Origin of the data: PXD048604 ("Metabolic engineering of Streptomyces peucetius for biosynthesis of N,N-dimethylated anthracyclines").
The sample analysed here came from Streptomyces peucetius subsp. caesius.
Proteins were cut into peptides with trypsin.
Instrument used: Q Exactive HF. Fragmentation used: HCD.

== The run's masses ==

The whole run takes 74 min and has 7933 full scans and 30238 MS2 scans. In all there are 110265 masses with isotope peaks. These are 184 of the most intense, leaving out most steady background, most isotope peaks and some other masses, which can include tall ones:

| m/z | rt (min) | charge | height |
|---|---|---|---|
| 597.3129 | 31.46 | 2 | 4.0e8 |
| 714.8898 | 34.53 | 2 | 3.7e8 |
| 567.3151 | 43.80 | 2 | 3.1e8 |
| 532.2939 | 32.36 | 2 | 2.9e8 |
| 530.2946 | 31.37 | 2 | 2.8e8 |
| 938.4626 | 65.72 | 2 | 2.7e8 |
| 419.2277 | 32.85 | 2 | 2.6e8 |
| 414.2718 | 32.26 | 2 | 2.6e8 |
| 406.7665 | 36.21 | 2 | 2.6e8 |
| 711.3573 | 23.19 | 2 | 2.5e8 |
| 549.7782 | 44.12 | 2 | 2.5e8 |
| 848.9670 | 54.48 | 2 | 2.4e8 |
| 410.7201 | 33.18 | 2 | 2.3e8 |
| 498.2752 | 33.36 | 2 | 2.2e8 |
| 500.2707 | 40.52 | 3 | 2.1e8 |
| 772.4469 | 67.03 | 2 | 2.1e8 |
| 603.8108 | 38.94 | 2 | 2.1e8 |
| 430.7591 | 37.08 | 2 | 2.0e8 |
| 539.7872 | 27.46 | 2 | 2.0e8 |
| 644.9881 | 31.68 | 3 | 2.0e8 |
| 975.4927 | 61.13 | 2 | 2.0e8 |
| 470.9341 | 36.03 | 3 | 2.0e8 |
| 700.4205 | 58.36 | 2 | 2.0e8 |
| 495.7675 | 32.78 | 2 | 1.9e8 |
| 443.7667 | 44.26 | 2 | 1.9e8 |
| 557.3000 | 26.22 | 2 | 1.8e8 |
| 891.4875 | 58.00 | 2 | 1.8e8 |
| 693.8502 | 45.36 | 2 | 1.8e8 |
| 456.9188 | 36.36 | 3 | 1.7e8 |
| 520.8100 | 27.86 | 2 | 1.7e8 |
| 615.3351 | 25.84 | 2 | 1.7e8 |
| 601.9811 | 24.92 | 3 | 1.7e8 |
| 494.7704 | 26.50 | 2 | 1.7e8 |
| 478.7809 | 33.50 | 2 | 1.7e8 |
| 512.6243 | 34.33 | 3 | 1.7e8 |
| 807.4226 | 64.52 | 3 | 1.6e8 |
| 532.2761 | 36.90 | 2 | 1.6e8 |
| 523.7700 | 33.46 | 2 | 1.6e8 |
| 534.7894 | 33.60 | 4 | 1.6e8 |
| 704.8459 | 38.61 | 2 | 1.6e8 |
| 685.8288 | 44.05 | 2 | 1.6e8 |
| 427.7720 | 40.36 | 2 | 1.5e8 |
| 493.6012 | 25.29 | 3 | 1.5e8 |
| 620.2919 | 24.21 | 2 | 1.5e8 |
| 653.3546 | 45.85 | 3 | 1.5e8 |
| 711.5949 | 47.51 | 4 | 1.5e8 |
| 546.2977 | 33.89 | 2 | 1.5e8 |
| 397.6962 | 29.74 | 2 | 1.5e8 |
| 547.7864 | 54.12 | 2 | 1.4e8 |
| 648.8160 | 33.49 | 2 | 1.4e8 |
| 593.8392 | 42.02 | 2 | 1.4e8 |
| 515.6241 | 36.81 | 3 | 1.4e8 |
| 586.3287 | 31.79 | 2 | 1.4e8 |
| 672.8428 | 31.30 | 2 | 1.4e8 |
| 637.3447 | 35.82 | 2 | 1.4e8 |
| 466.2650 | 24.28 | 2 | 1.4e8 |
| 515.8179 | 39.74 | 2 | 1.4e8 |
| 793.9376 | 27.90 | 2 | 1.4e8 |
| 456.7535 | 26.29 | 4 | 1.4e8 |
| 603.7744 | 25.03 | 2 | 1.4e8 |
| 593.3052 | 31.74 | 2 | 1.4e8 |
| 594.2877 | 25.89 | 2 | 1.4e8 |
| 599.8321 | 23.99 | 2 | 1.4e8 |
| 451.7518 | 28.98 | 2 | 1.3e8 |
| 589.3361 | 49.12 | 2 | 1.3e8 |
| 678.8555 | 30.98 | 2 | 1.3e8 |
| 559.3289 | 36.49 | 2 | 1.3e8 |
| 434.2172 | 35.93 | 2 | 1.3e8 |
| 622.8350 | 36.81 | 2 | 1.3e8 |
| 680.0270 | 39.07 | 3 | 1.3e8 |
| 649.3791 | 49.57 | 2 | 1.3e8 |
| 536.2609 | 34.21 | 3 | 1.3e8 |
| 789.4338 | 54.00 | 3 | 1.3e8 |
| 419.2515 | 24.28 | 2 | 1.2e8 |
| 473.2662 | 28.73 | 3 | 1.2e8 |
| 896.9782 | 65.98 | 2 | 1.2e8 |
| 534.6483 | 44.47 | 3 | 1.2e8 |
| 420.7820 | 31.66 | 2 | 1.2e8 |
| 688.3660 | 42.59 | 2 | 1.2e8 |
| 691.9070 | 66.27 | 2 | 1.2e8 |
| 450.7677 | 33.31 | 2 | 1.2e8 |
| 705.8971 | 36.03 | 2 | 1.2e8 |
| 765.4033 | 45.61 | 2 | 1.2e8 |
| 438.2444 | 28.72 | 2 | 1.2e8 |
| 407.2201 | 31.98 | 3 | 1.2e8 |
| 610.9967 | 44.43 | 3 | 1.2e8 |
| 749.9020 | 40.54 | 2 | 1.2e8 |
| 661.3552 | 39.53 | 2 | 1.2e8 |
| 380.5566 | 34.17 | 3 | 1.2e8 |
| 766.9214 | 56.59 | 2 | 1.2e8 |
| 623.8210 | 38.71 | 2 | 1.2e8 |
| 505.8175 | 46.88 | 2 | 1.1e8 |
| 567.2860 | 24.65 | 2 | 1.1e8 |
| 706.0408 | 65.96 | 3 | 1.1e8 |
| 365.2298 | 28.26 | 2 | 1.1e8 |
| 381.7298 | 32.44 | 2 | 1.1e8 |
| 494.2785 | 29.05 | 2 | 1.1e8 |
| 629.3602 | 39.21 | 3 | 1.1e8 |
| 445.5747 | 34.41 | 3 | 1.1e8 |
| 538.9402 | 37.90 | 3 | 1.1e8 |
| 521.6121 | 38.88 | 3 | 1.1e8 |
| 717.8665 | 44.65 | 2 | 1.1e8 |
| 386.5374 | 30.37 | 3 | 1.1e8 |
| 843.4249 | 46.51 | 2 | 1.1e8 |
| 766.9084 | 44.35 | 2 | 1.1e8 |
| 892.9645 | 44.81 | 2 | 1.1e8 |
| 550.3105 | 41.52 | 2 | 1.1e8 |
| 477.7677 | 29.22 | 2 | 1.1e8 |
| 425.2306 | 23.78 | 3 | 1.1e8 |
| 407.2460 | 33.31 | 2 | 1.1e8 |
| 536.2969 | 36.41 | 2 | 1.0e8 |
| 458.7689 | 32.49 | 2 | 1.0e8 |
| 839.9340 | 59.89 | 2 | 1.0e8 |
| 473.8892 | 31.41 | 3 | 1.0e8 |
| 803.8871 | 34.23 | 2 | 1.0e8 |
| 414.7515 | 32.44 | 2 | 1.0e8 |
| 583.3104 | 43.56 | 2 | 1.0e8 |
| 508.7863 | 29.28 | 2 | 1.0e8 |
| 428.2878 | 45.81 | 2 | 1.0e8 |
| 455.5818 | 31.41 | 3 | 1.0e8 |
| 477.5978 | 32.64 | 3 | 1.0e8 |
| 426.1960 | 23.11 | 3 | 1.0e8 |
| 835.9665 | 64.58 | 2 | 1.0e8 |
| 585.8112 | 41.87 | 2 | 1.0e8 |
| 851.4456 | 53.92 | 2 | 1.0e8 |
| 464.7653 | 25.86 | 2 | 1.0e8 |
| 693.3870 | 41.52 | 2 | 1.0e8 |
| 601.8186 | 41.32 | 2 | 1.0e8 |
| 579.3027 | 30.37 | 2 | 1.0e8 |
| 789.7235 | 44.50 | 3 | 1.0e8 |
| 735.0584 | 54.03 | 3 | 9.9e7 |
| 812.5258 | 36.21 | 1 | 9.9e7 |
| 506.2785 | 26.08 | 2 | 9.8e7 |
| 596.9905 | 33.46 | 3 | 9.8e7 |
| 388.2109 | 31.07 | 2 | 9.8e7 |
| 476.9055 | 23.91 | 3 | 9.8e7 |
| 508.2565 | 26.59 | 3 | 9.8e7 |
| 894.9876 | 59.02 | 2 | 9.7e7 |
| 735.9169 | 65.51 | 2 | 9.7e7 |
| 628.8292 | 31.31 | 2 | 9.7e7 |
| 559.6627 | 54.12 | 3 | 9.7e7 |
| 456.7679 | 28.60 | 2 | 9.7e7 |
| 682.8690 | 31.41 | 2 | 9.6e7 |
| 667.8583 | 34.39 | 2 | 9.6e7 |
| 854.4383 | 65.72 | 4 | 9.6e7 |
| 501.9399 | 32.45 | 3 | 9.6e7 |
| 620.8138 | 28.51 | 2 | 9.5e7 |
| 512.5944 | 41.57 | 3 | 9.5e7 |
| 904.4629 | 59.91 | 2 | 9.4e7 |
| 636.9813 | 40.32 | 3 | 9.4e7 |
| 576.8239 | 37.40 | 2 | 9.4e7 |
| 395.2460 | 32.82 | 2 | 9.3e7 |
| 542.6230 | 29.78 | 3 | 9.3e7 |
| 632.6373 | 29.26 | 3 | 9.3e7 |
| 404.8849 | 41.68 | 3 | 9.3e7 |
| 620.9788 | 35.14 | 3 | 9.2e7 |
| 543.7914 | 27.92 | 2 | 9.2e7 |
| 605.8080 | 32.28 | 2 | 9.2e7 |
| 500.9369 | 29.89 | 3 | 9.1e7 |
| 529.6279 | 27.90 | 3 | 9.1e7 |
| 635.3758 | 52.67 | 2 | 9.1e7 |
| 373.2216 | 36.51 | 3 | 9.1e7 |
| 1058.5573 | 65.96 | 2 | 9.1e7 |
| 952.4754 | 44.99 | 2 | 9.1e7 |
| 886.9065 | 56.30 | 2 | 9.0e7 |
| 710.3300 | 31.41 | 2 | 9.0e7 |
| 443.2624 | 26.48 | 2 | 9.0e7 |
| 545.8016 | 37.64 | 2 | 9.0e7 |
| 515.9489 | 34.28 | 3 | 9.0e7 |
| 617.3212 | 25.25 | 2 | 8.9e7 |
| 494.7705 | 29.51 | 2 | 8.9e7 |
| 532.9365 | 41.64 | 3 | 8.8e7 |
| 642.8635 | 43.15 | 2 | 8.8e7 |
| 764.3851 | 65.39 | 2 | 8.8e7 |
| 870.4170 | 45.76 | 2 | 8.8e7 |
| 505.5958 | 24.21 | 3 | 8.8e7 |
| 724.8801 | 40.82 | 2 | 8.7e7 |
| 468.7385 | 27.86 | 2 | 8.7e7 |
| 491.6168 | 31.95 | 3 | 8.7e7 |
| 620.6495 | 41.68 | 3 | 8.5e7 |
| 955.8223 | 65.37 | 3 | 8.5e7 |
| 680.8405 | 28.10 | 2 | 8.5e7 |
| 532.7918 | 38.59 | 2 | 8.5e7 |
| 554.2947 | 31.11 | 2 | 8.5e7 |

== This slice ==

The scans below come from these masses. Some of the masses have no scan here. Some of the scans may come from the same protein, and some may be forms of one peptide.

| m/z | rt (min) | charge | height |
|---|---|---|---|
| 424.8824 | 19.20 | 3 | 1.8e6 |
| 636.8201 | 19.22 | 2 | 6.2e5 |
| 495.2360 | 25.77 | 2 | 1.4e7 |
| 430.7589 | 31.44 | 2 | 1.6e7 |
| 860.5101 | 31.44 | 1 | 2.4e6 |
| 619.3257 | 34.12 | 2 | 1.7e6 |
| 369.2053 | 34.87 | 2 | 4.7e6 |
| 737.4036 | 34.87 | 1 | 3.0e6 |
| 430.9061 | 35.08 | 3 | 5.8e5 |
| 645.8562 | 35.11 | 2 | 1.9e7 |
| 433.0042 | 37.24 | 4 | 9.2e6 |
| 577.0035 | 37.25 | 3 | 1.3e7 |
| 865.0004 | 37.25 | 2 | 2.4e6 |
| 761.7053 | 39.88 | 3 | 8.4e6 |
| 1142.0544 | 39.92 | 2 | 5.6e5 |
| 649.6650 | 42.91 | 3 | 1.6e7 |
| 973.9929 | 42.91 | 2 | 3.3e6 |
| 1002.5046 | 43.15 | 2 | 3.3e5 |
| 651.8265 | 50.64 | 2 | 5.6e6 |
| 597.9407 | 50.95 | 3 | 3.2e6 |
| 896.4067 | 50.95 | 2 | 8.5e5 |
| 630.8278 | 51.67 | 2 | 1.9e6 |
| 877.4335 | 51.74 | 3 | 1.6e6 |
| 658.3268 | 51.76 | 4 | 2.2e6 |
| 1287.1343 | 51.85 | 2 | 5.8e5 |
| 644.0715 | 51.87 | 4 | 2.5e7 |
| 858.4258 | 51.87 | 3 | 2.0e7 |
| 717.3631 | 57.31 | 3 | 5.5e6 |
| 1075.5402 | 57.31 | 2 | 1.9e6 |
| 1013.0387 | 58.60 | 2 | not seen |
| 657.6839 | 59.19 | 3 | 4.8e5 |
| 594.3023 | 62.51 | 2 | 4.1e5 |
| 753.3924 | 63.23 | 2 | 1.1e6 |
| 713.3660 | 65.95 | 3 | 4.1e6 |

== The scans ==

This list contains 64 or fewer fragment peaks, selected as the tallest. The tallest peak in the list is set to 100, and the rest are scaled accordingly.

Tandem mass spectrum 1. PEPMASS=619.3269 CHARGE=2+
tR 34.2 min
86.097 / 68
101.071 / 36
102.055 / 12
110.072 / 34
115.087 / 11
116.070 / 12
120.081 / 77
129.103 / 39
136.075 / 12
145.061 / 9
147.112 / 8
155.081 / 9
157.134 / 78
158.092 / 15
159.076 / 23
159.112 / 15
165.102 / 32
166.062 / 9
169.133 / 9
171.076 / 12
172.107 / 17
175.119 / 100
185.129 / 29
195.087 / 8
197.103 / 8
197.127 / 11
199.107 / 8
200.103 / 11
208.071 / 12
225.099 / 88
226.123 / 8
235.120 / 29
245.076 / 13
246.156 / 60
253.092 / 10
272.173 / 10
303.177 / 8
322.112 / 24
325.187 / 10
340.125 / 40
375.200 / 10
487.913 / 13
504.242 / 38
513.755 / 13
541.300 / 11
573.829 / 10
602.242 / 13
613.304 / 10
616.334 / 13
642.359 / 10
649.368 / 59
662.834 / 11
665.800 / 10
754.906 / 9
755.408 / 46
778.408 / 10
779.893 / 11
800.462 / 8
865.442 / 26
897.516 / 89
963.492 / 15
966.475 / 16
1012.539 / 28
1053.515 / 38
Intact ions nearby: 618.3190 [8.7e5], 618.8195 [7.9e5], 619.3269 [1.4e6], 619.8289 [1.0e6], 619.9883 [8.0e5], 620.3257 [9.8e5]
Matches:
1. ALSTSEPTLYR	very strong, 99%
Annotation: 175.119: y1 +R, 649.368: y5, 325.187: y5++, 778.408: y6 +E, 865.442: y7 +S, 1053.515: y9 +ST, 185.129: b2 +AL, 158.092: y1-NH3, 157.134: a2, 86.097: Imm-L/I, 102.055: Imm-E, 136.075: Imm-Y

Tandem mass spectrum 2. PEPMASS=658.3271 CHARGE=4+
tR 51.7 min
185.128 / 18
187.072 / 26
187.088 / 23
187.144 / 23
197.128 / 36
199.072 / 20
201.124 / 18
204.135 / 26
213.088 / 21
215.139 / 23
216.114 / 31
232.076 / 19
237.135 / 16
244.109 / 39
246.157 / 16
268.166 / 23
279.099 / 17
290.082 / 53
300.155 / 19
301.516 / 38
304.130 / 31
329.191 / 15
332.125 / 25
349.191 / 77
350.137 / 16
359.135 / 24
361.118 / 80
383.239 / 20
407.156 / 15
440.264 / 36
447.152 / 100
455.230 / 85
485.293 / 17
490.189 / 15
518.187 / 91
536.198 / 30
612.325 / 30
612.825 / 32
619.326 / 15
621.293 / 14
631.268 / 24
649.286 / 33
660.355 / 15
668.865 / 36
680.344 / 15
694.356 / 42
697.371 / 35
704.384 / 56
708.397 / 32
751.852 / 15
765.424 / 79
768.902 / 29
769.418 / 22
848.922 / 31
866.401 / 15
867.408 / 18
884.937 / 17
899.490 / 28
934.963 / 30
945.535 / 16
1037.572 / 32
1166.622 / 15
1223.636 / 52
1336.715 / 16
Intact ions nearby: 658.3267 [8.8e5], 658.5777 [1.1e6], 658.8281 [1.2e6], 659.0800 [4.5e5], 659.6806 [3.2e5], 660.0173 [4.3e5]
Matches:
1. EGYDAIITAC(+57.02)EALGEGSKPLDH(+57.02)VK	weak, 45%
2. EGYDAIITAC(+57.02)EALGEGSKPLDHVK(+57.02)	very weak, 15%
3. something else	weak, 40%
The peaks do not settle the modification site.
Annotation for the first candidate: 440.264: y3 +H(+57.02)VK, 765.424: y6 +PLD, 1037.572: y9 +GSK, 1166.622: y10 +E, 1223.636: y11 +G, 612.325: y11++, 1336.715: y12 +L, 668.865: y12++, 704.384: y13++ +A, 768.902: y14++ +E, 848.922: y15++ +C(+57.02), 934.963: y17++ +TA, 187.072: b2 +EG, 350.137: b3 +Y, 536.198: b5 +DA, 649.286: b6 +I, 660.355: y12-NH3++, 332.125: b3-H2O, 447.152: b4-H2O, 518.187: b5-H2O, 631.268: b6-H2O, 621.293: a6, 185.128: AI internal, 187.144: IT-CO internal, 197.128: IT-H2O internal, 215.139: IT internal, 232.076: AC(+57.02) internal, 279.099: YD internal, 290.082: C(+57.02)E internal, 300.155: DAI internal, 361.118: AC(+57.02)E internal, 407.156: GYDA internal, 612.825: y11++ iso1

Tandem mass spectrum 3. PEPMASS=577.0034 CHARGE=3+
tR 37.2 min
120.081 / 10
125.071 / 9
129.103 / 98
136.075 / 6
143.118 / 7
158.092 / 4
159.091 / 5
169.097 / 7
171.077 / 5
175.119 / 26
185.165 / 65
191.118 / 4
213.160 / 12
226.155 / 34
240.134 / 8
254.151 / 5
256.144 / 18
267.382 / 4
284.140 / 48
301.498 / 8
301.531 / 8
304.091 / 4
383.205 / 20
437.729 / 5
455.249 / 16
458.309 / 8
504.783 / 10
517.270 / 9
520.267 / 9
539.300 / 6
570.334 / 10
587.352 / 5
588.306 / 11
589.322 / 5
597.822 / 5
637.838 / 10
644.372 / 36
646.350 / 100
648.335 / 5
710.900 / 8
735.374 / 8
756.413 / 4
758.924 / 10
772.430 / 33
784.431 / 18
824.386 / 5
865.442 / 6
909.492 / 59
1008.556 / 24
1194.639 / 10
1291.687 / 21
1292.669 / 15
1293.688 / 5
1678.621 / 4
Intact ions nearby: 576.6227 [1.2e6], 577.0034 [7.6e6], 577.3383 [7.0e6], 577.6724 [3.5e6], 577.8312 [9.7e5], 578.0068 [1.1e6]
Matches:
1. IVPKPWVHQGELAVR	very strong, 99%
Annotation: 175.119: y1 +R, 458.309: y4 +LAV, 587.352: y5 +E, 644.372: y6 +G, 772.430: y7 +Q, 909.492: y8 +H, 455.249: y8++, 1008.556: y9 +V, 504.783: y9++, 1194.639: y10 +W, 597.822: y10++, 1291.687: y11 +P, 646.350: y11++, 758.924: y13++ +PK, 213.160: b2 +IV, 158.092: y1-NH3, 637.838: y11-NH3++, 185.165: a2, 226.155: PK internal, 256.144: PW-CO internal, 284.140: PW internal, 383.205: PWV internal, 520.267: PWVH internal, 159.091: Imm-W

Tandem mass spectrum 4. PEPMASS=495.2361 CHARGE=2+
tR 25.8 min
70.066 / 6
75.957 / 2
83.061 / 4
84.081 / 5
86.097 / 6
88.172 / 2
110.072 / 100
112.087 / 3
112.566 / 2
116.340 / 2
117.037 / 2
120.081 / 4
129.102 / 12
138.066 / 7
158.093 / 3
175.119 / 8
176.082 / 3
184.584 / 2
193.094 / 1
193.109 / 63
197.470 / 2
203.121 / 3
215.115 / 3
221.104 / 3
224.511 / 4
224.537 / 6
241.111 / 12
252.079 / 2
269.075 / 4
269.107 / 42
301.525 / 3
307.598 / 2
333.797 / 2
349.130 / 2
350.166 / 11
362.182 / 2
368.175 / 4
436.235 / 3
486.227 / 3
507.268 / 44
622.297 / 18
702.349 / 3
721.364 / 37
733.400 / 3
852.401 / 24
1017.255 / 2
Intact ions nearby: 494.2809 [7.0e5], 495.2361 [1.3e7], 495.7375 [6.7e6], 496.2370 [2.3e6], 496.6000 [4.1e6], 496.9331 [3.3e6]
Matches:
1. HMVDAGFGR	very strong, 99%
Annotation: 175.119: y1 +R, 436.235: y4 +GFG, 507.268: y5 +A, 622.297: y6 +D, 721.364: y7 +V, 852.401: y8 +M, 269.107: b2 +HM, 368.175: b3 +V, 158.093: y1-NH3, 215.115: y2-NH3, 362.182: y3-NH3, 350.166: b3-H2O, 241.111: a2, 486.227: parent-H2O++, 110.072: Imm-H, 112.087: Imm-R-NH3, 120.081: Imm-F

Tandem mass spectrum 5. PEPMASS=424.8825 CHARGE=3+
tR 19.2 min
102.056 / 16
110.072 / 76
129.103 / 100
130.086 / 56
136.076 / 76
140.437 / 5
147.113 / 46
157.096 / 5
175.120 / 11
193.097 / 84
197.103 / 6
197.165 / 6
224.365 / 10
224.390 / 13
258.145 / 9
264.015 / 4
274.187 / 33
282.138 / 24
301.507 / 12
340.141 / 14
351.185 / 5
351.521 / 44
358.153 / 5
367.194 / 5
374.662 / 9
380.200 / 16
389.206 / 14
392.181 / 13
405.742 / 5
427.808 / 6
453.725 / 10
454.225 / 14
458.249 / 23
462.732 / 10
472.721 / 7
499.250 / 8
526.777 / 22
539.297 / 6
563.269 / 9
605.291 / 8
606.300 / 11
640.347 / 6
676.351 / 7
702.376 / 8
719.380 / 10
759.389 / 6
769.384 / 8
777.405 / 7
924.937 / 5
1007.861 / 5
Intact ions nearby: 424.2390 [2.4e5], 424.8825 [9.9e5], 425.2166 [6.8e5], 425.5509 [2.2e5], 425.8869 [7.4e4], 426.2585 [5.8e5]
Matches:
1. GYHGRPDLTEK	very strong, 99%
Annotation: 147.113: y1 +K, 702.376: y6, 458.249: y8++ +GR, 526.777: y9++ +H, 351.521: y9+++, 358.153: b3 +GYH, 392.181: b7++, 499.250: b9++ +LT, 129.103: y1-H2O, 130.086: y1-NH3, 258.145: y2-H2O, 340.141: b3-H2O, 193.097: a2, 102.056: Imm-E, 110.072: Imm-H, 136.076: Imm-Y

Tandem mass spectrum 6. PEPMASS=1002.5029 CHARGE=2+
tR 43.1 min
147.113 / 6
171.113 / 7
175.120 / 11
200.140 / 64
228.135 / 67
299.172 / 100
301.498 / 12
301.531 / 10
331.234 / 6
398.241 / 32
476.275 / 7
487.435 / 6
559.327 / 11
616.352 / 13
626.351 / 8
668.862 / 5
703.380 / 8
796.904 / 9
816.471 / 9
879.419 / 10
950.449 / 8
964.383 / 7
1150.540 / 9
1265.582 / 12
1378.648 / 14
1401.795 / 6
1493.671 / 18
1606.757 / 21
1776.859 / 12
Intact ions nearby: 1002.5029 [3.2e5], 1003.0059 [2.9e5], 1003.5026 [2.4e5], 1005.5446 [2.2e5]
Matches:
1. (+57.02)-AVAVLDLDEAAC(+57.02)KDTVEK	moderate, 70%
2. something else	very weak, 30%
Annotation: 147.113: y1 +K, 476.275: y4 +TVE, 879.419: y7 +C(+57.02)KD, 950.449: y8 +A, 1150.540: y10 +EA, 1265.582: y11 +D, 1378.648: y12 +L, 1493.671: y13 +D, 1606.757: y14 +L, 1776.859: y16 +AV, 228.135: b2 +(+57.02)-AV, 299.172: b3 +A, 398.241: b4 +V, 626.351: b6 +LD, 200.140: a2, 171.113: VA internal

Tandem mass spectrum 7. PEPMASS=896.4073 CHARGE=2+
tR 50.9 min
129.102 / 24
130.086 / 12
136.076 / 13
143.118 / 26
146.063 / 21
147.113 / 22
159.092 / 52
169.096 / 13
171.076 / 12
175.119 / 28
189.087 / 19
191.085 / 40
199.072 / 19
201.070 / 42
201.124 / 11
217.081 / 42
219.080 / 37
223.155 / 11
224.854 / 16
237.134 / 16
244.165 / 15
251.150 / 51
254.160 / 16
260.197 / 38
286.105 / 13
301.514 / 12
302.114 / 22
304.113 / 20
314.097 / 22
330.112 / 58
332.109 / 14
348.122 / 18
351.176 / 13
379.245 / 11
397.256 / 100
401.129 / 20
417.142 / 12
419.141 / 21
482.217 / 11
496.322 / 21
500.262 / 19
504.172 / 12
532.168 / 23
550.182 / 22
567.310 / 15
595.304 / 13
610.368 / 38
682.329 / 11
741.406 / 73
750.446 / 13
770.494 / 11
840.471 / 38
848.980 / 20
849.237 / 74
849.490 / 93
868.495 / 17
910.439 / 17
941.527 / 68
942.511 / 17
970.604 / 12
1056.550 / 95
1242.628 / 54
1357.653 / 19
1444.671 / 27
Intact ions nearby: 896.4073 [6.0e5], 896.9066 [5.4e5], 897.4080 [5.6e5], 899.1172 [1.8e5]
Matches:
1. MSESDWDTVMNVHLK	very strong, 99%
Annotation: 147.113: y1 +K, 260.197: y2 +L, 397.256: y3 +H, 496.322: y4 +V, 610.368: y5 +N, 741.406: y6 +M, 840.471: y7 +V, 941.527: y8 +T, 1056.550: y9 +D, 1242.628: y10 +W, 1357.653: y11 +D, 1444.671: y12 +S, 219.080: b2 +MS, 348.122: b3 +E, 550.182: b5 +SD, 129.102: y1-H2O, 130.086: y1-NH3, 379.245: y3-H2O, 201.070: b2-H2O, 330.112: b3-H2O, 417.142: b4-H2O, 532.168: b5-H2O, 191.085: a2, 189.087: SE-CO internal, 199.072: SE-H2O internal, 201.124: TV internal, 217.081: SE internal, 223.155: HL-CO internal, 237.134: VH internal, 251.150: HL internal, 286.105: SES-H2O internal, 302.114: DW internal, 304.113: SES internal, 314.097: ESD-H2O internal, 332.109: ESD internal, 351.176: NVH internal, 419.141: SESD internal, 482.217: MNVH internal, 504.172: SDWD internal, 159.092: Imm-W

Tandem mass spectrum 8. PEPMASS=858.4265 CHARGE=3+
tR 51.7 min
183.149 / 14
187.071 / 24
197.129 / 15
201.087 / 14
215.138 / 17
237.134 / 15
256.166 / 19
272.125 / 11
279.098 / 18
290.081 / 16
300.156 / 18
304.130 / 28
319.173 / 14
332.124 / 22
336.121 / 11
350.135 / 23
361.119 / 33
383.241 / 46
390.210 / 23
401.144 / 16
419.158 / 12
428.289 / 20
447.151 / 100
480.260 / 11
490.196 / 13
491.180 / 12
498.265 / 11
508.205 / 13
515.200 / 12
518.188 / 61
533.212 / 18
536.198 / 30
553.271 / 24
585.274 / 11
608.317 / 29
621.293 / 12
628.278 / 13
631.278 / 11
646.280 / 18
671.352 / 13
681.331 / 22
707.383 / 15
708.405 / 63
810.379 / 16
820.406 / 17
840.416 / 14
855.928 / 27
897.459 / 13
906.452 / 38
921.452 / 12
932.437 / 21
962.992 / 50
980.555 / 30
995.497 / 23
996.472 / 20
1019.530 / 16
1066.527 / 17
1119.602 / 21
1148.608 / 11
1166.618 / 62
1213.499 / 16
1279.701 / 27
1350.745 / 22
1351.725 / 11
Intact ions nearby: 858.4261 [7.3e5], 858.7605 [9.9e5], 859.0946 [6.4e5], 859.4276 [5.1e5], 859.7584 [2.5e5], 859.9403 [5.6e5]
Matches:
1. EGYDAIITAC(+57.02)EALGEGSKPLDHVK	very strong, 99%
Annotation: 383.241: y3 +HVK, 498.265: y4 +D, 708.405: y6 +PL, 980.555: y9 +GSK, 1166.618: y11 +GE, 1279.701: y12 +L, 1350.745: y13 +A, 820.406: y15++ +C(+57.02)E, 855.928: y16++ +A, 906.452: y17++ +T, 962.992: y18++ +I, 1019.530: y19++ +I, 187.071: b2 +EG, 350.135: b3 +Y, 536.198: b5 +DA, 480.260: y4-H2O, 1148.608: y11-H2O, 897.459: y17-H2O++, 332.124: b3-H2O, 447.151: b4-H2O, 518.188: b5-H2O, 631.278: b6-H2O, 508.205: a5, 197.129: IT-H2O internal, 201.087: EA internal, 215.138: IT internal, 237.134: HV internal, 279.098: YD internal, 290.081: C(+57.02)E internal, 300.156: DAI internal, 336.121: GYD internal, 361.119: AC(+57.02)E internal

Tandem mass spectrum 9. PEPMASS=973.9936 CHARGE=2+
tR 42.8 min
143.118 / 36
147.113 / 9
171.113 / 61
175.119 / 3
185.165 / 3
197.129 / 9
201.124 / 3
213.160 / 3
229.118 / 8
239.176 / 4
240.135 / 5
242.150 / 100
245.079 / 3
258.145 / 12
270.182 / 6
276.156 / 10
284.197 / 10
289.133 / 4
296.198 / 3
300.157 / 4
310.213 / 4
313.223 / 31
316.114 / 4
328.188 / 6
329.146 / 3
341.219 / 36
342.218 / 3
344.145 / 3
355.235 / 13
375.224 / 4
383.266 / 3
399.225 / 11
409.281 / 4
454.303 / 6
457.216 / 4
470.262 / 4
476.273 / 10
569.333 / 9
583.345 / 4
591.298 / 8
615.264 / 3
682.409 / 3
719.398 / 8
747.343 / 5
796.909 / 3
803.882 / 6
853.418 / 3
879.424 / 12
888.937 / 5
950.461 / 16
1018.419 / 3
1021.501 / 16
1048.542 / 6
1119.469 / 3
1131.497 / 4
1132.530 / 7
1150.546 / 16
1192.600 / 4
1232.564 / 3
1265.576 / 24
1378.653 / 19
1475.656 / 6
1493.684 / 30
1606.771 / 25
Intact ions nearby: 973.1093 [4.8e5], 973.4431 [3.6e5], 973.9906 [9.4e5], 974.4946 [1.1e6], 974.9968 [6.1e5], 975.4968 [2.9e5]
Matches:
1. AVAVLDLDEAAC(+57.02)KDTVEK	strong, 85%
2. AVAVIDLDEAAC(+57.02)KDTVEK	very weak, 15%
The sequence fits with Ile and with Leu.
Annotation for the first candidate: 147.113: y1 +K, 276.156: y2 +E, 375.224: y3 +V, 476.273: y4 +T, 591.298: y5 +D, 719.398: y6 +K, 879.424: y7 +C(+57.02), 950.461: y8 +A, 1021.501: y9 +A, 1150.546: y10 +E, 1265.576: y11 +D, 1378.653: y12 +L, 1493.684: y13 +D, 747.343: y13++, 1606.771: y14 +L, 803.882: y14++, 853.418: y15++ +V, 888.937: y16++ +A, 171.113: b2 +AV, 242.150: b3 +A, 341.219: b4 +V, 454.303: b5 +L, 569.333: b6 +D, 682.409: b7 +L, 258.145: y2-H2O, 1132.530: y10-H2O, 143.118: a2, 313.223: a4, 185.165: VL-CO internal, 201.124: TV internal, 213.160: VL internal, 229.118: LD internal, 245.079: DE internal, 270.182: VAV internal, 284.197: AVL internal, 289.133: C(+57.02)K internal, 316.114: DEA internal, 328.188: VLD internal, 344.145: DLD internal, 383.266: VAVL internal, 399.225: AVLD internal

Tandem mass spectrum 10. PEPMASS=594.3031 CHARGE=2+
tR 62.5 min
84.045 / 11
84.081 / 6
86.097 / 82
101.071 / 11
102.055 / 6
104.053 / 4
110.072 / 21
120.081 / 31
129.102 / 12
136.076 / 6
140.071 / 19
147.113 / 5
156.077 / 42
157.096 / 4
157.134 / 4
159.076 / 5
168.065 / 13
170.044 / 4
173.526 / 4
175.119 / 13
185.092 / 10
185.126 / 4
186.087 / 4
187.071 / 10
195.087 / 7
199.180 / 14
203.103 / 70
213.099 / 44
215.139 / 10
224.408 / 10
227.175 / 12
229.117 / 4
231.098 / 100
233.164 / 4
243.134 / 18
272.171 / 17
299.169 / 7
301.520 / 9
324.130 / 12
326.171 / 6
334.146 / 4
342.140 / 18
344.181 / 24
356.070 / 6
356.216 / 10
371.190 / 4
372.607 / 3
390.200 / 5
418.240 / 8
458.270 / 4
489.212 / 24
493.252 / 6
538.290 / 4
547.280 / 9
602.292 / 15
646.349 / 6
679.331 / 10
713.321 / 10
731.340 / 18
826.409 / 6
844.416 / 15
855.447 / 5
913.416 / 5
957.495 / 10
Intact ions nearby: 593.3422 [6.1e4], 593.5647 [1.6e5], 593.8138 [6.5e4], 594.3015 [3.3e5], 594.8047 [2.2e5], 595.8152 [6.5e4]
Matches:
1. TELLELFEGH	very strong, 99%
Annotation: 156.077: y1 +H, 213.099: y2 +G, 342.140: y3 +E, 489.212: y4 +F, 602.292: y5 +L, 731.340: y6 +E, 844.416: y7 +L, 957.495: y8 +L, 231.098: b2 +TE, 344.181: b3 +L, 195.087: y2-H2O, 324.130: y3-H2O, 713.321: y6-H2O, 826.409: y7-H2O, 326.171: b3-H2O, 203.103: a2, 159.076: EG-CO internal, 187.071: EG internal, 199.180: LL-CO internal, 215.139: EL-CO internal, 227.175: LL internal, 243.134: EL internal, 356.216: ELL internal, 390.200: ELF internal, 84.045: Imm-E-H2O, 86.097: Imm-L/I, 102.055: Imm-E, 110.072: Imm-H, 120.081: Imm-F

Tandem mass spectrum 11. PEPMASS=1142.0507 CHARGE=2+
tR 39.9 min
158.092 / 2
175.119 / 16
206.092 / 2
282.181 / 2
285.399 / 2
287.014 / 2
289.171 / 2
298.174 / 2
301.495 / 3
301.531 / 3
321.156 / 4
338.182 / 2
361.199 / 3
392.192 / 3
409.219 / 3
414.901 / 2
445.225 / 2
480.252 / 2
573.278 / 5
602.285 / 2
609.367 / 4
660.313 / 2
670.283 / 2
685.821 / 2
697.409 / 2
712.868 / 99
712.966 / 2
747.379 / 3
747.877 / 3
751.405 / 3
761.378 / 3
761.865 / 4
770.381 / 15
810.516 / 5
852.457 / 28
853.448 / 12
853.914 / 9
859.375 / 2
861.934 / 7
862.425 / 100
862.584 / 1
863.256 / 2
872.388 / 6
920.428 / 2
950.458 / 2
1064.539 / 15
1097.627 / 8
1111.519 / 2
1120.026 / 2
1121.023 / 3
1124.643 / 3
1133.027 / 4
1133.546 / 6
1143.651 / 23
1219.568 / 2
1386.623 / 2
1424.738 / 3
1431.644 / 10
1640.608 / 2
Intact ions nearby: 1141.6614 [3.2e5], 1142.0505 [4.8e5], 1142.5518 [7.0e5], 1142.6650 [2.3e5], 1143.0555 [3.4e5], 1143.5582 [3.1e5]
Matches:
1. ITTEDPSN(+0.98)GFRPDTGTIAAYR	very strong, 99%
Annotation: 175.119: y1 +R, 338.182: y2 +Y, 409.219: y3 +A, 480.252: y4 +A, 751.405: y7 +GTI, 852.457: y8 +T, 1064.539: y10 +PD, 1424.738: y13 +GFR, 712.868: y13++, 770.381: y14++ +N(+0.98), 862.425: y16++ +PS, 445.225: b4, 859.375: b8, 1219.568: b11 +GFR, 1431.644: b13 +PD, 158.092: y1-NH3, 321.156: y2-NH3, 392.192: y3-NH3, 950.458: y9-NH3, 761.378: y14-H2O++, 761.865: y14-NH3++, 853.914: y16-NH3++, 298.174: b3-H2O, 1133.546: parent-NH3++, 361.199: GFR internal, 660.313: PSN(+0.98)GFR internal

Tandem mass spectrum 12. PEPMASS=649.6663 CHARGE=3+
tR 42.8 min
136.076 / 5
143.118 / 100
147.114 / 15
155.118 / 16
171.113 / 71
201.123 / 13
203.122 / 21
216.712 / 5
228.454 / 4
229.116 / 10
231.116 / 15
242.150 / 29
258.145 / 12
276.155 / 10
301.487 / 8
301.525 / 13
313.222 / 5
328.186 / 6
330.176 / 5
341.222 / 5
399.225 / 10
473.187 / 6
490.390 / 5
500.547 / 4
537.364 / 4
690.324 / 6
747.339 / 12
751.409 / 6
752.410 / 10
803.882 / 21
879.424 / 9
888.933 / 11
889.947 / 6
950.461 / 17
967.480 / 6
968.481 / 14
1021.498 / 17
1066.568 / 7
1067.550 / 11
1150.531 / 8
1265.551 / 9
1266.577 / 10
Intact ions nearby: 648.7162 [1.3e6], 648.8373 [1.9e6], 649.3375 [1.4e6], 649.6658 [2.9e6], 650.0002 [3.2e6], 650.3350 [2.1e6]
Same neutral mass as scan 9, at another charge and at about the same time. The peaks in common include scan 9's y7, y8, y9, y10, y11, y13++, y14++ and y16++.
Matches:
1. AVAVLDLDEAAC(+57.02)KDTVEK	strong, 85%
2. AVAVIDLDEAAC(+57.02)KDTVEK	very weak, 15%
The sequence fits with Ile and with Leu.
Annotation for the first candidate: 147.114: y1 +K, 276.155: y2 +E, 879.424: y7, 950.461: y8 +A, 1021.498: y9 +A, 1150.531: y10 +E, 1265.551: y11 +D, 747.339: y13++ +DL, 803.882: y14++ +L, 888.933: y16++ +AV, 171.113: b2 +AV, 242.150: b3 +A, 341.222: b4 +V, 258.145: y2-H2O, 143.118: a2, 313.222: a4, 201.123: TV internal, 229.116: LD internal, 328.186: VLD internal, 399.225: AVLD internal, 473.187: DLDE internal

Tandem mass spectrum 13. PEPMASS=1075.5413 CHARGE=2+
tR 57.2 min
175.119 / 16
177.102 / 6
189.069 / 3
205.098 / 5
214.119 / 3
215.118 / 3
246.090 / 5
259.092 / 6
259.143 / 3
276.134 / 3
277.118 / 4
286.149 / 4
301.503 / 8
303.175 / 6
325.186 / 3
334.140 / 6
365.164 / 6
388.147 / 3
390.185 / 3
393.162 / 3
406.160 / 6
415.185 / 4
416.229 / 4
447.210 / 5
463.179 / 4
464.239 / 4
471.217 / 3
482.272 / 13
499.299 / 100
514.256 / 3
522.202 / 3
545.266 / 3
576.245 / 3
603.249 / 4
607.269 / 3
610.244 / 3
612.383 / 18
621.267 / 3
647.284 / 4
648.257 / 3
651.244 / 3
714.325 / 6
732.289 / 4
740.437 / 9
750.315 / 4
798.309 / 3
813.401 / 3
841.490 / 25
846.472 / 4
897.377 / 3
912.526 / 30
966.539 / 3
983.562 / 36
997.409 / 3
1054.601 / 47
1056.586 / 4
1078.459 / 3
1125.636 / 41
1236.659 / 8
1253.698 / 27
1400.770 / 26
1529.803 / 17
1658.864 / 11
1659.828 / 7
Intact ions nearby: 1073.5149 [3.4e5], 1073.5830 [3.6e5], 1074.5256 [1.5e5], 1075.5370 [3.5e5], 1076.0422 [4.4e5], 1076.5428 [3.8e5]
Matches:
1. VGMGFEEFQAAAATQIPVQR	very strong, 99%
Annotation: 175.119: y1 +R, 303.175: y2 +Q, 499.299: y4 +PV, 612.383: y5 +I, 740.437: y6 +Q, 841.490: y7 +T, 912.526: y8 +A, 983.562: y9 +A, 1054.601: y10 +A, 1125.636: y11 +A, 1253.698: y12 +Q, 1400.770: y13 +F, 1529.803: y14 +E, 1658.864: y15 +E, 621.267: b6, 750.315: b7 +E, 897.377: b8 +F, 286.149: y2-NH3, 482.272: y4-NH3, 966.539: y9-NH3, 1236.659: y12-NH3, 1078.459: b10-H2O, 177.102: GF-CO internal, 189.069: GM internal, 205.098: GF internal, 214.119: AAA internal, 246.090: GMG internal, 259.092: EE internal, 276.134: FQ internal, 277.118: FE internal, 325.186: PVQ internal, 334.140: GFE internal, 393.162: GMGF internal, 406.160: FEE internal, 463.179: GFEE internal

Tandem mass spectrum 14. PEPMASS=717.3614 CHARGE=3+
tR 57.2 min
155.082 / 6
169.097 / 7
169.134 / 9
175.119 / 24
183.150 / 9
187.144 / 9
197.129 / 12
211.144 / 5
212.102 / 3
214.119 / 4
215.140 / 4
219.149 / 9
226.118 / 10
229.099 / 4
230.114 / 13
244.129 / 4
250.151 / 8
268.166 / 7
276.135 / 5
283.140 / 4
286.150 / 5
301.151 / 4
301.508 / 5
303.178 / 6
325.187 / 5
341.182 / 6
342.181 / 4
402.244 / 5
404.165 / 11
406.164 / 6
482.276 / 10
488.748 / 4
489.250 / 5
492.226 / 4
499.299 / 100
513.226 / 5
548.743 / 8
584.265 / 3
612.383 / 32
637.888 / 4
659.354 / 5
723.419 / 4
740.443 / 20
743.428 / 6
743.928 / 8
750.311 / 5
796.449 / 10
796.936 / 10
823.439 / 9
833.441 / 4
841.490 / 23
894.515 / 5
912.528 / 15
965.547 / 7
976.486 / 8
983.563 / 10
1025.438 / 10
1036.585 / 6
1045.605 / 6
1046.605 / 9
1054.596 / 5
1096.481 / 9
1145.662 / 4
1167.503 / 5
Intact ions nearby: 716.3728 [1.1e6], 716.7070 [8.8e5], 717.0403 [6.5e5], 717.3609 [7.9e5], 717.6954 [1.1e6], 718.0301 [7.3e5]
The same neutral mass as scan 13, at another charge and at about the same time. The peaks in common include that scan's y2, y4, y5, y6, y7, y8, y9 and y10.
Matches:
1. VGMGFEEFQAAAATQIPVQR	very strong, 99%
Annotation: 175.119: y1 +R, 303.178: y2 +Q, 402.244: y3 +V, 499.299: y4 +P, 250.151: y4++, 612.383: y5 +I, 740.443: y6 +Q, 841.490: y7 +T, 912.528: y8 +A, 983.563: y9 +A, 1054.596: y10 +A, 492.226: b5, 750.311: b7 +EE, 1025.438: b9 +FQ, 1096.481: b10 +A, 1167.503: b11 +A, 286.150: y2-NH3, 482.276: y4-NH3, 723.419: y6-NH3, 894.515: y8-H2O, 965.547: y9-H2O, 1036.585: y10-H2O, 169.134: PV-CO internal, 183.150: IP-CO internal, 197.129: PV internal, 211.144: IP internal, 212.102: TQ-H2O internal, 214.119: AAA internal, 226.118: AAT-H2O internal, 230.114: TQ internal, 244.129: AAT internal, 276.135: FQ internal, 283.140: ATQ-H2O internal, 301.151: ATQ internal, 325.187: PVQ internal, 406.164: FEE internal

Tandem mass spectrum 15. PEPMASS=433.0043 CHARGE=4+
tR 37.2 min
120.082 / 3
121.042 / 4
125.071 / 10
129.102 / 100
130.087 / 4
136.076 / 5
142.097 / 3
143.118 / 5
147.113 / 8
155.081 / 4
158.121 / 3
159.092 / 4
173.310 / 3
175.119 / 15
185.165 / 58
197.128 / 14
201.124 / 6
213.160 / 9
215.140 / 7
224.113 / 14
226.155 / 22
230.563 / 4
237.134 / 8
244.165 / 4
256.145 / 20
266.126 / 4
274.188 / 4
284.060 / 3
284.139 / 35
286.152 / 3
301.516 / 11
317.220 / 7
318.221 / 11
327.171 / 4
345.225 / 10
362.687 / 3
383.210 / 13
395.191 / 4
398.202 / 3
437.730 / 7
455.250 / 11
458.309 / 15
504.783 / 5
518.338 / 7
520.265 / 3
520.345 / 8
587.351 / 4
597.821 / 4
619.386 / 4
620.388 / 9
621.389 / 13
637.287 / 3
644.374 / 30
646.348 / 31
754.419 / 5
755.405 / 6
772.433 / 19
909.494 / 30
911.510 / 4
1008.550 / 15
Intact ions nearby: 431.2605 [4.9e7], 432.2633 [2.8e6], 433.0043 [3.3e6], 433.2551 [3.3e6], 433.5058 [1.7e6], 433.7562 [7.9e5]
The same neutral mass as scan 3, at another charge and at about the same time. Shared peaks include scan 3's y6, y7, y8, y8++, y9, y9++, y10++ and y11++.
Matches:
1. IVPKPWVHQGELAVR	very strong, 99%
Annotation: 175.119: y1 +R, 274.188: y2 +V, 345.225: y3 +A, 458.309: y4 +L, 587.351: y5 +E, 644.374: y6 +G, 772.433: y7 +Q, 909.494: y8 +H, 455.250: y8++, 1008.550: y9 +V, 504.783: y9++, 597.821: y10++ +W, 646.348: y11++ +P, 213.160: b2 +IV, 754.419: y7-H2O, 755.405: y7-NH3, 518.338: b5-NH3, 185.165: a2, 197.128: VP internal, 226.155: PK internal, 237.134: VH internal, 256.145: PW-CO internal, 266.126: HQ internal, 284.139: PW internal, 383.210: PWV internal, 520.265: PWVH internal, 159.092: Imm-W

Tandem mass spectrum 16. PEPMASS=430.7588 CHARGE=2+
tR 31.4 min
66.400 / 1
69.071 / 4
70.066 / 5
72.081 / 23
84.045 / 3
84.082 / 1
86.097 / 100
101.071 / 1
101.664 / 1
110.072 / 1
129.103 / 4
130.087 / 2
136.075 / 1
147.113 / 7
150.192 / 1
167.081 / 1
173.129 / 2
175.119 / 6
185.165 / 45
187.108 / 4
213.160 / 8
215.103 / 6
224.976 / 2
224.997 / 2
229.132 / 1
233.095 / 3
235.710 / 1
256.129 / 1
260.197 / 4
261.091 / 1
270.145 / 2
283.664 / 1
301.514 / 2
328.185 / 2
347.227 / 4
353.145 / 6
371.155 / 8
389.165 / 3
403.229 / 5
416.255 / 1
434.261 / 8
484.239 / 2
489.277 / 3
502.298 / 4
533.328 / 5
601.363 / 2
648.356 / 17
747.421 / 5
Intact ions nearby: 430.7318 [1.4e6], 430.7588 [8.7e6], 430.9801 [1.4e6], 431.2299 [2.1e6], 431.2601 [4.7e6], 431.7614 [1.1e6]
Matches:
1. IVDVSSIK	very strong, 99%
Annotation: 147.113: y1 +K, 260.197: y2 +I, 347.227: y3 +S, 434.261: y4 +S, 533.328: y5 +V, 648.356: y6 +D, 747.421: y7 +V, 213.160: b2 +IV, 328.185: b3 +D, 129.103: y1-H2O, 130.087: y1-NH3, 185.165: a2, 187.108: VS internal, 215.103: VD internal, 389.165: DVSS internal, 72.081: Imm-V, 84.082: Imm-K-NH3, 86.097: Imm-L/I

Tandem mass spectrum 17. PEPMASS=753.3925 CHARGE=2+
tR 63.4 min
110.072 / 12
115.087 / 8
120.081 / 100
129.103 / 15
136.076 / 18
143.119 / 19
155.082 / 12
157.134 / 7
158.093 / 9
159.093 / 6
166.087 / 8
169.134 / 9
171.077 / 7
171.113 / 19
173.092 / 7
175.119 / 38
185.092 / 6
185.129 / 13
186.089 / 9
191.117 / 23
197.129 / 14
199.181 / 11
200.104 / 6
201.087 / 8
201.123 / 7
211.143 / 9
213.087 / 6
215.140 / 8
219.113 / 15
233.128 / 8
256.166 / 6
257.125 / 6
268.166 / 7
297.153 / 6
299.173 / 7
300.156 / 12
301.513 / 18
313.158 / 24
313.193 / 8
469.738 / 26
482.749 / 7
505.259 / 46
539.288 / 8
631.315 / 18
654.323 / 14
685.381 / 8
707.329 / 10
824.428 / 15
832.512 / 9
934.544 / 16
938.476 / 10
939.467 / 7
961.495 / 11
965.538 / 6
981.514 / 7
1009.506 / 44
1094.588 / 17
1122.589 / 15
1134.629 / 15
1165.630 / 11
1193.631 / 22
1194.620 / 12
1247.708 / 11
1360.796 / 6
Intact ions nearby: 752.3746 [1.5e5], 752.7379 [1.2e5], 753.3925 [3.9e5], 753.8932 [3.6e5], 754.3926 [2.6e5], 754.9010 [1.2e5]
Matches:
1. VGRPEDVANAIAFF	very strong, 99%
Annotation: 166.087: y1 +F, 313.158: y2 +F, 313.193: b3 +VGR, 539.288: b5 +PE, 654.323: b6 +D, 824.428: b8 +VA, 938.476: b9 +N, 469.738: b9++, 1009.506: b10 +A, 505.259: b10++, 1122.589: b11 +I, 1193.631: b12 +A, 129.103: a2, 981.514: a10, 1165.630: a12, 256.166: AIA internal, 257.125: ANA internal, 299.173: NAI internal, 120.081: Imm-F

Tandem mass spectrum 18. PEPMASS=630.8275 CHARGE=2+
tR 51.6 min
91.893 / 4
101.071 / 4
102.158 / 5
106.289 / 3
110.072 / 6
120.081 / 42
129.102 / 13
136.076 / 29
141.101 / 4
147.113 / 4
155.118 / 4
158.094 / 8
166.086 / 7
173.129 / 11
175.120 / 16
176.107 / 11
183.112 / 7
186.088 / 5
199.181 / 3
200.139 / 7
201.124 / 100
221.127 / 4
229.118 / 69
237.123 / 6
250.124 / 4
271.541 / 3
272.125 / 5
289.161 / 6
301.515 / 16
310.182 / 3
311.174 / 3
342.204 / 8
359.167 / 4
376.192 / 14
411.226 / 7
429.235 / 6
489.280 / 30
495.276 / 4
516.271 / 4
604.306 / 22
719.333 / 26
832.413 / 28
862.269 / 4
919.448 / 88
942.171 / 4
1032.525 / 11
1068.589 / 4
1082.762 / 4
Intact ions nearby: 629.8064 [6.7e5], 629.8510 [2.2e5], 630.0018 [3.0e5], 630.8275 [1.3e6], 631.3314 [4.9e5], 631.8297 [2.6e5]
Matches:
1. DLISLDDISGGR	very strong, 99%
Annotation: 175.120: y1 +R, 289.161: y3 +GG, 376.192: y4 +S, 489.280: y5 +I, 604.306: y6 +D, 719.333: y7 +D, 832.413: y8 +L, 919.448: y9 +S, 1032.525: y10 +I, 229.118: b2 +DL, 342.204: b3 +I, 429.235: b4 +S, 158.094: y1-NH3, 359.167: y4-NH3, 411.226: b4-H2O, 201.124: a2

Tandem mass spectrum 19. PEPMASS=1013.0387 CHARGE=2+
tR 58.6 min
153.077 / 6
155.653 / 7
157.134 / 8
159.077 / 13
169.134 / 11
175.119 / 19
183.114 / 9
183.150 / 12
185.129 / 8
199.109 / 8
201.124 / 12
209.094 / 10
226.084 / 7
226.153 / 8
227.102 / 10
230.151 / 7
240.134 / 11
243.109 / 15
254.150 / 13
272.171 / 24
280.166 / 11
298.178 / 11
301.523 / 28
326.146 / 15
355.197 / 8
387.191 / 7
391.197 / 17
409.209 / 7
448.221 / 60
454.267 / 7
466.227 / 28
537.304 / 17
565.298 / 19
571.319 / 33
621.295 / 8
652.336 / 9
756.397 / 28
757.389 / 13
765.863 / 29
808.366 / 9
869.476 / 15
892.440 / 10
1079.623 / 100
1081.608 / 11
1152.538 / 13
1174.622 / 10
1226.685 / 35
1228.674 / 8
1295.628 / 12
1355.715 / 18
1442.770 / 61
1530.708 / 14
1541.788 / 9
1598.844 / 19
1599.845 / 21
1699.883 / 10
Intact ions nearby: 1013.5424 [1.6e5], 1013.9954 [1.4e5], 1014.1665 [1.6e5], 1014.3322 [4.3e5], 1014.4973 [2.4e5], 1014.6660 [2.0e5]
Matches:
1. EPVTGVSEFPLLGQPAVER	very strong, 99%
Annotation: 175.119: y1 +R, 571.319: y5, 756.397: y7 +GQ, 869.476: y8 +L, 1079.623: y10 +PL, 1226.685: y11 +F, 1355.715: y12 +E, 1442.770: y13 +S, 1598.844: y15 +GV, 1699.883: y16 +T, 227.102: b2 +EP, 209.094: b2-H2O, 409.209: b4-H2O, 466.227: b5-H2O, 565.298: b6-H2O, 652.336: b7-H2O, 199.109: a2, 298.178: a3, 159.077: TG internal, 183.114: VT-H2O internal, 201.124: VT internal, 355.197: PVTG internal, 454.267: PVTGV internal, 1599.845: y15 iso1

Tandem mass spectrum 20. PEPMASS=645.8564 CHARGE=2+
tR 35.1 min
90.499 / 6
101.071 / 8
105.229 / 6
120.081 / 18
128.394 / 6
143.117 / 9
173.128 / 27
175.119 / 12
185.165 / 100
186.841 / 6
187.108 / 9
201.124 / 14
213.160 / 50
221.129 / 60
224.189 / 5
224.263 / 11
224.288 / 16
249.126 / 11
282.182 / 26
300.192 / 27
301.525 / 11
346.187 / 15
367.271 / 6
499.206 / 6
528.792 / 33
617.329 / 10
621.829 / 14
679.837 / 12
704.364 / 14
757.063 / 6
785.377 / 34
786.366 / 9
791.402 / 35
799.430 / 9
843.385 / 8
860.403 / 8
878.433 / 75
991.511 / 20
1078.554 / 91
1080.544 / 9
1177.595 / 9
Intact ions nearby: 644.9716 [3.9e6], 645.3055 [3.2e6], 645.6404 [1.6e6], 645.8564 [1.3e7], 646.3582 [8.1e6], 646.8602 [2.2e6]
Matches:
1. IVSLSSSSALGNR	very strong, 99%
Annotation: 175.119: y1 +R, 346.187: y3 +GN, 617.329: y6 +SAL, 704.364: y7 +S, 791.402: y8 +S, 878.433: y9 +S, 991.511: y10 +L, 1078.554: y11 +S, 1177.595: y12 +V, 213.160: b2 +IV, 300.192: b3 +S, 282.182: b3-H2O, 185.165: a2, 173.128: SL-CO internal, 187.108: VS internal, 201.124: SL internal

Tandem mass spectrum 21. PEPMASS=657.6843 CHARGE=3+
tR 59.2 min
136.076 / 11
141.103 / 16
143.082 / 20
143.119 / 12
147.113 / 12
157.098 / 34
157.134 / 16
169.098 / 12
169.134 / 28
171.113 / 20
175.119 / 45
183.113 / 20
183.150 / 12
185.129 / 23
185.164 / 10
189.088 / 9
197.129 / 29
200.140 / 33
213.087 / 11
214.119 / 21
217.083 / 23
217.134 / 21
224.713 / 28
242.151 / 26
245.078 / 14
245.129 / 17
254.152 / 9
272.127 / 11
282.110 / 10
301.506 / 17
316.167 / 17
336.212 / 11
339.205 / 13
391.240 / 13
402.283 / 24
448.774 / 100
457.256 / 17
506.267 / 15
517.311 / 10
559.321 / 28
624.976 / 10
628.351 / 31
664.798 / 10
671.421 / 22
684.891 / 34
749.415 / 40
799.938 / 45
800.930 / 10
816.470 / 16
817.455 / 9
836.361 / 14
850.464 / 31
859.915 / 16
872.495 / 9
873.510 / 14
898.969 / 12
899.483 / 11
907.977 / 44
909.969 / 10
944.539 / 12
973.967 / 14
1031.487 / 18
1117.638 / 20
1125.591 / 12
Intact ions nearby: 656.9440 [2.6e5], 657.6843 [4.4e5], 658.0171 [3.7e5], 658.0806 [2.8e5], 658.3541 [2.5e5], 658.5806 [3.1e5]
Matches:
1. GVDTTELIMDGLRIPANR	very strong, 99%
Annotation: 175.119: y1 +R, 457.256: y4 +PAN, 448.774: y8++, 628.351: y11++ +IMD, 684.891: y12++ +L, 749.415: y13++ +E, 799.938: y14++ +T, 850.464: y15++ +T, 907.977: y16++ +D, 157.098: b2 +GV, 272.127: b3 +D, 898.969: b17++, 1125.591: y10-NH3

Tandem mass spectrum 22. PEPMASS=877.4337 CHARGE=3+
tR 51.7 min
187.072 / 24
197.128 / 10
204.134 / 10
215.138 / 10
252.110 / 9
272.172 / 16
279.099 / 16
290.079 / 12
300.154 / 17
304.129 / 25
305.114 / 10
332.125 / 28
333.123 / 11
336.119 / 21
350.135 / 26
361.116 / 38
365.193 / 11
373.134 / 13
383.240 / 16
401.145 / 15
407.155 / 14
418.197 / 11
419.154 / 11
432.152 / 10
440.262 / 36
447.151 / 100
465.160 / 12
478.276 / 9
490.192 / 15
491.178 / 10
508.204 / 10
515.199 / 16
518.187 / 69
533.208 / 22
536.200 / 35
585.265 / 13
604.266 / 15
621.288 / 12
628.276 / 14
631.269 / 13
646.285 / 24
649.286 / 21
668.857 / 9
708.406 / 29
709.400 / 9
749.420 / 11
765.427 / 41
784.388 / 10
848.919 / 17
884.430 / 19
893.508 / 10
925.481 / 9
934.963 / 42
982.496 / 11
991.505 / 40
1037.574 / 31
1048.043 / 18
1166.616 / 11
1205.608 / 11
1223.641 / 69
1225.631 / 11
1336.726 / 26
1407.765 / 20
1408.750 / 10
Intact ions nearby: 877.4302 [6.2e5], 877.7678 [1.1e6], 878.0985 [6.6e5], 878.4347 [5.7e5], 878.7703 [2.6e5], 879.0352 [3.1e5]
Matches:
1. EGYDAIITAC(+57.02)EALGEGSKPLDHVK(+57.02)	weak, 40%
2. EGYDAIITAC(+57.02)EALGEGSKPLDH(+57.02)VK	very weak, 25%
3. EGYDAIITAC(+57.02)EALGEGSK(+57.02)PLDHVK	very weak, 5%
4. something else	very weak, 30%
The peaks do not settle the modification site.
Annotation for the first candidate: 204.134: y1 +K(+57.02), 440.262: y3 +HV, 765.427: y6 +PLD, 1037.574: y9 +GSK, 1166.616: y10 +E, 1223.641: y11 +G, 1336.726: y12 +L, 668.857: y12++, 1407.765: y13 +A, 848.919: y15++ +C(+57.02)E, 884.430: y16++ +A, 934.963: y17++ +T, 991.505: y18++ +I, 1048.043: y19++ +I, 187.072: b2 +EG, 350.135: b3 +Y, 465.160: b4 +D, 536.200: b5 +A, 649.286: b6 +I, 982.496: y18-H2O++, 332.125: b3-H2O, 447.151: b4-H2O, 518.187: b5-H2O, 631.269: b6-H2O, 508.204: a5, 621.288: a6, 197.128: IT-H2O internal, 215.138: IT internal, 279.099: YD internal, 290.079: C(+57.02)E internal, 300.154: DAI internal, 333.123: TAC(+57.02) internal, 336.119: GYD internal, 361.116: AC(+57.02)E internal, 407.155: GYDA internal, 432.152: AC(+57.02)EA internal

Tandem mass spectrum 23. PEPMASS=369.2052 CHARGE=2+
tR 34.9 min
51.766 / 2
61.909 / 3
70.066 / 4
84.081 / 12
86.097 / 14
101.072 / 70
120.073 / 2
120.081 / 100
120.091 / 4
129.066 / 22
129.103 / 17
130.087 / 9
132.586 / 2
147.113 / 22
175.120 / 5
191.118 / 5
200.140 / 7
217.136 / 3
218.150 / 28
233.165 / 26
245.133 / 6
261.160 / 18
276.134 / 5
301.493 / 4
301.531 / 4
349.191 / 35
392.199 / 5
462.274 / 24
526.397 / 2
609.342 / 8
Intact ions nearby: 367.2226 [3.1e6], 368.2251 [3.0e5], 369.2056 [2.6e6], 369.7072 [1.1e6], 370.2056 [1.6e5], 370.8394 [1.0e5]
Matches:
1. GAFLMAK	very strong, 99%
Annotation: 147.113: y1 +K, 218.150: y2 +A, 349.191: y3 +M, 462.274: y4 +L, 609.342: y5 +F, 129.066: b2 +GA, 276.134: b3 +F, 129.103: y1-H2O, 130.087: y1-NH3, 200.140: y2-H2O, 101.072: a2, 217.136: LM-CO internal, 233.165: FL-CO internal, 245.133: LM internal, 261.160: FL internal, 392.199: FLM internal, 84.081: Imm-K-NH3, 86.097: Imm-L/I, 120.081: Imm-F

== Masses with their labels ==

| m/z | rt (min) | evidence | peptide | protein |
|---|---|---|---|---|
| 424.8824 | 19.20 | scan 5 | GYHGRPDLTEK | - |
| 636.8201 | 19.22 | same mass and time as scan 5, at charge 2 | GYHGRPDLTEK | - |
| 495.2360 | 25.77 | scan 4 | HMVDAGFGR | fabG |
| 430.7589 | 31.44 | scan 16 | IVDVSSIK | - |
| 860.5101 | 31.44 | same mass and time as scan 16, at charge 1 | IVDVSSIK | - |
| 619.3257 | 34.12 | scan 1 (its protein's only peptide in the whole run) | ALSTSEPTLYR | Anthraquinol monooxygenase (Q54813) (rests on one peptide) |
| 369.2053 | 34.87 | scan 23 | GAFLMAK | fabG |
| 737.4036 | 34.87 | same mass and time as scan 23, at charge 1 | GAFLMAK | fabG |
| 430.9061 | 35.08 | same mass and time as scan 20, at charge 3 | IVSLSSSSALGNR | fabG |
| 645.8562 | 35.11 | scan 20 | IVSLSSSSALGNR | fabG |
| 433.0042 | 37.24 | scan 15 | IVPKPWVHQGELAVR | - |
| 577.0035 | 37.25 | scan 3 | IVPKPWVHQGELAVR | - |
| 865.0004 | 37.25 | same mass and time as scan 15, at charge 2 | IVPKPWVHQGELAVR | - |
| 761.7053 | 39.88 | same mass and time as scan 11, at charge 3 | ITTEDPSN(+0.98)GFRPDTGTIAAYR | - |
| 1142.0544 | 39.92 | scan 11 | ITTEDPSN(+0.98)GFRPDTGTIAAYR | - |
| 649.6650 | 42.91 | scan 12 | AVAVLDLDEAAC(+57.02)KDTVEK | fabG |
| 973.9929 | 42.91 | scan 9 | AVAVLDLDEAAC(+57.02)KDTVEK | fabG |
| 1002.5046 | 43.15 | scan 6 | (+57.02)-AVAVLDLDEAAC(+57.02)KDTVEK (uncertain) | fabG, if the peptide is right |
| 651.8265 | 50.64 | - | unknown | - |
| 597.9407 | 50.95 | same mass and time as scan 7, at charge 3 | MSESDWDTVMNVHLK | fabG |
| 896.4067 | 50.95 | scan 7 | MSESDWDTVMNVHLK | fabG |
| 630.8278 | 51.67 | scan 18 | DLISLDDISGGR | - |
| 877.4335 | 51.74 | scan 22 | EGYDAIITAC(+57.02)EALGEGSKPLDHVK(+57.02) (only a guess) | - |
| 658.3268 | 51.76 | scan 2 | EGYDAIITAC(+57.02)EALGEGSKPLDH(+57.02)VK (only a guess) | - |
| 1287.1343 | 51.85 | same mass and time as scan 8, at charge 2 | EGYDAIITAC(+57.02)EALGEGSKPLDHVK | - |
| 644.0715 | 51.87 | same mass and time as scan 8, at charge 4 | EGYDAIITAC(+57.02)EALGEGSKPLDHVK | - |
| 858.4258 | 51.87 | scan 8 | EGYDAIITAC(+57.02)EALGEGSKPLDHVK | - |
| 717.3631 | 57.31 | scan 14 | VGMGFEEFQAAAATQIPVQR | fabG |
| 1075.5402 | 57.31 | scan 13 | VGMGFEEFQAAAATQIPVQR | fabG |
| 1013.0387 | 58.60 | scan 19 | EPVTGVSEFPLLGQPAVER | - |
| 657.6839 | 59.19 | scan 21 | GVDTTELIMDGLRIPANR | - |
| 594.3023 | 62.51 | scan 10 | TELLELFEGH | - |
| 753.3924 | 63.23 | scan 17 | VGRPEDVANAIAFF | fabG |
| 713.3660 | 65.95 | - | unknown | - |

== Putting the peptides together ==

- Scans 4, 7, 9, 12, 13, 14, 17, 20 and 23: 7 peptides of 3-oxoacyl-ACP reductase FabG (fabG, A0ABY6I1U7). These scans cover residues 32-49, 102-123, 128-149 and 199-232 of its 253 residues. Scan 6 may belong here too.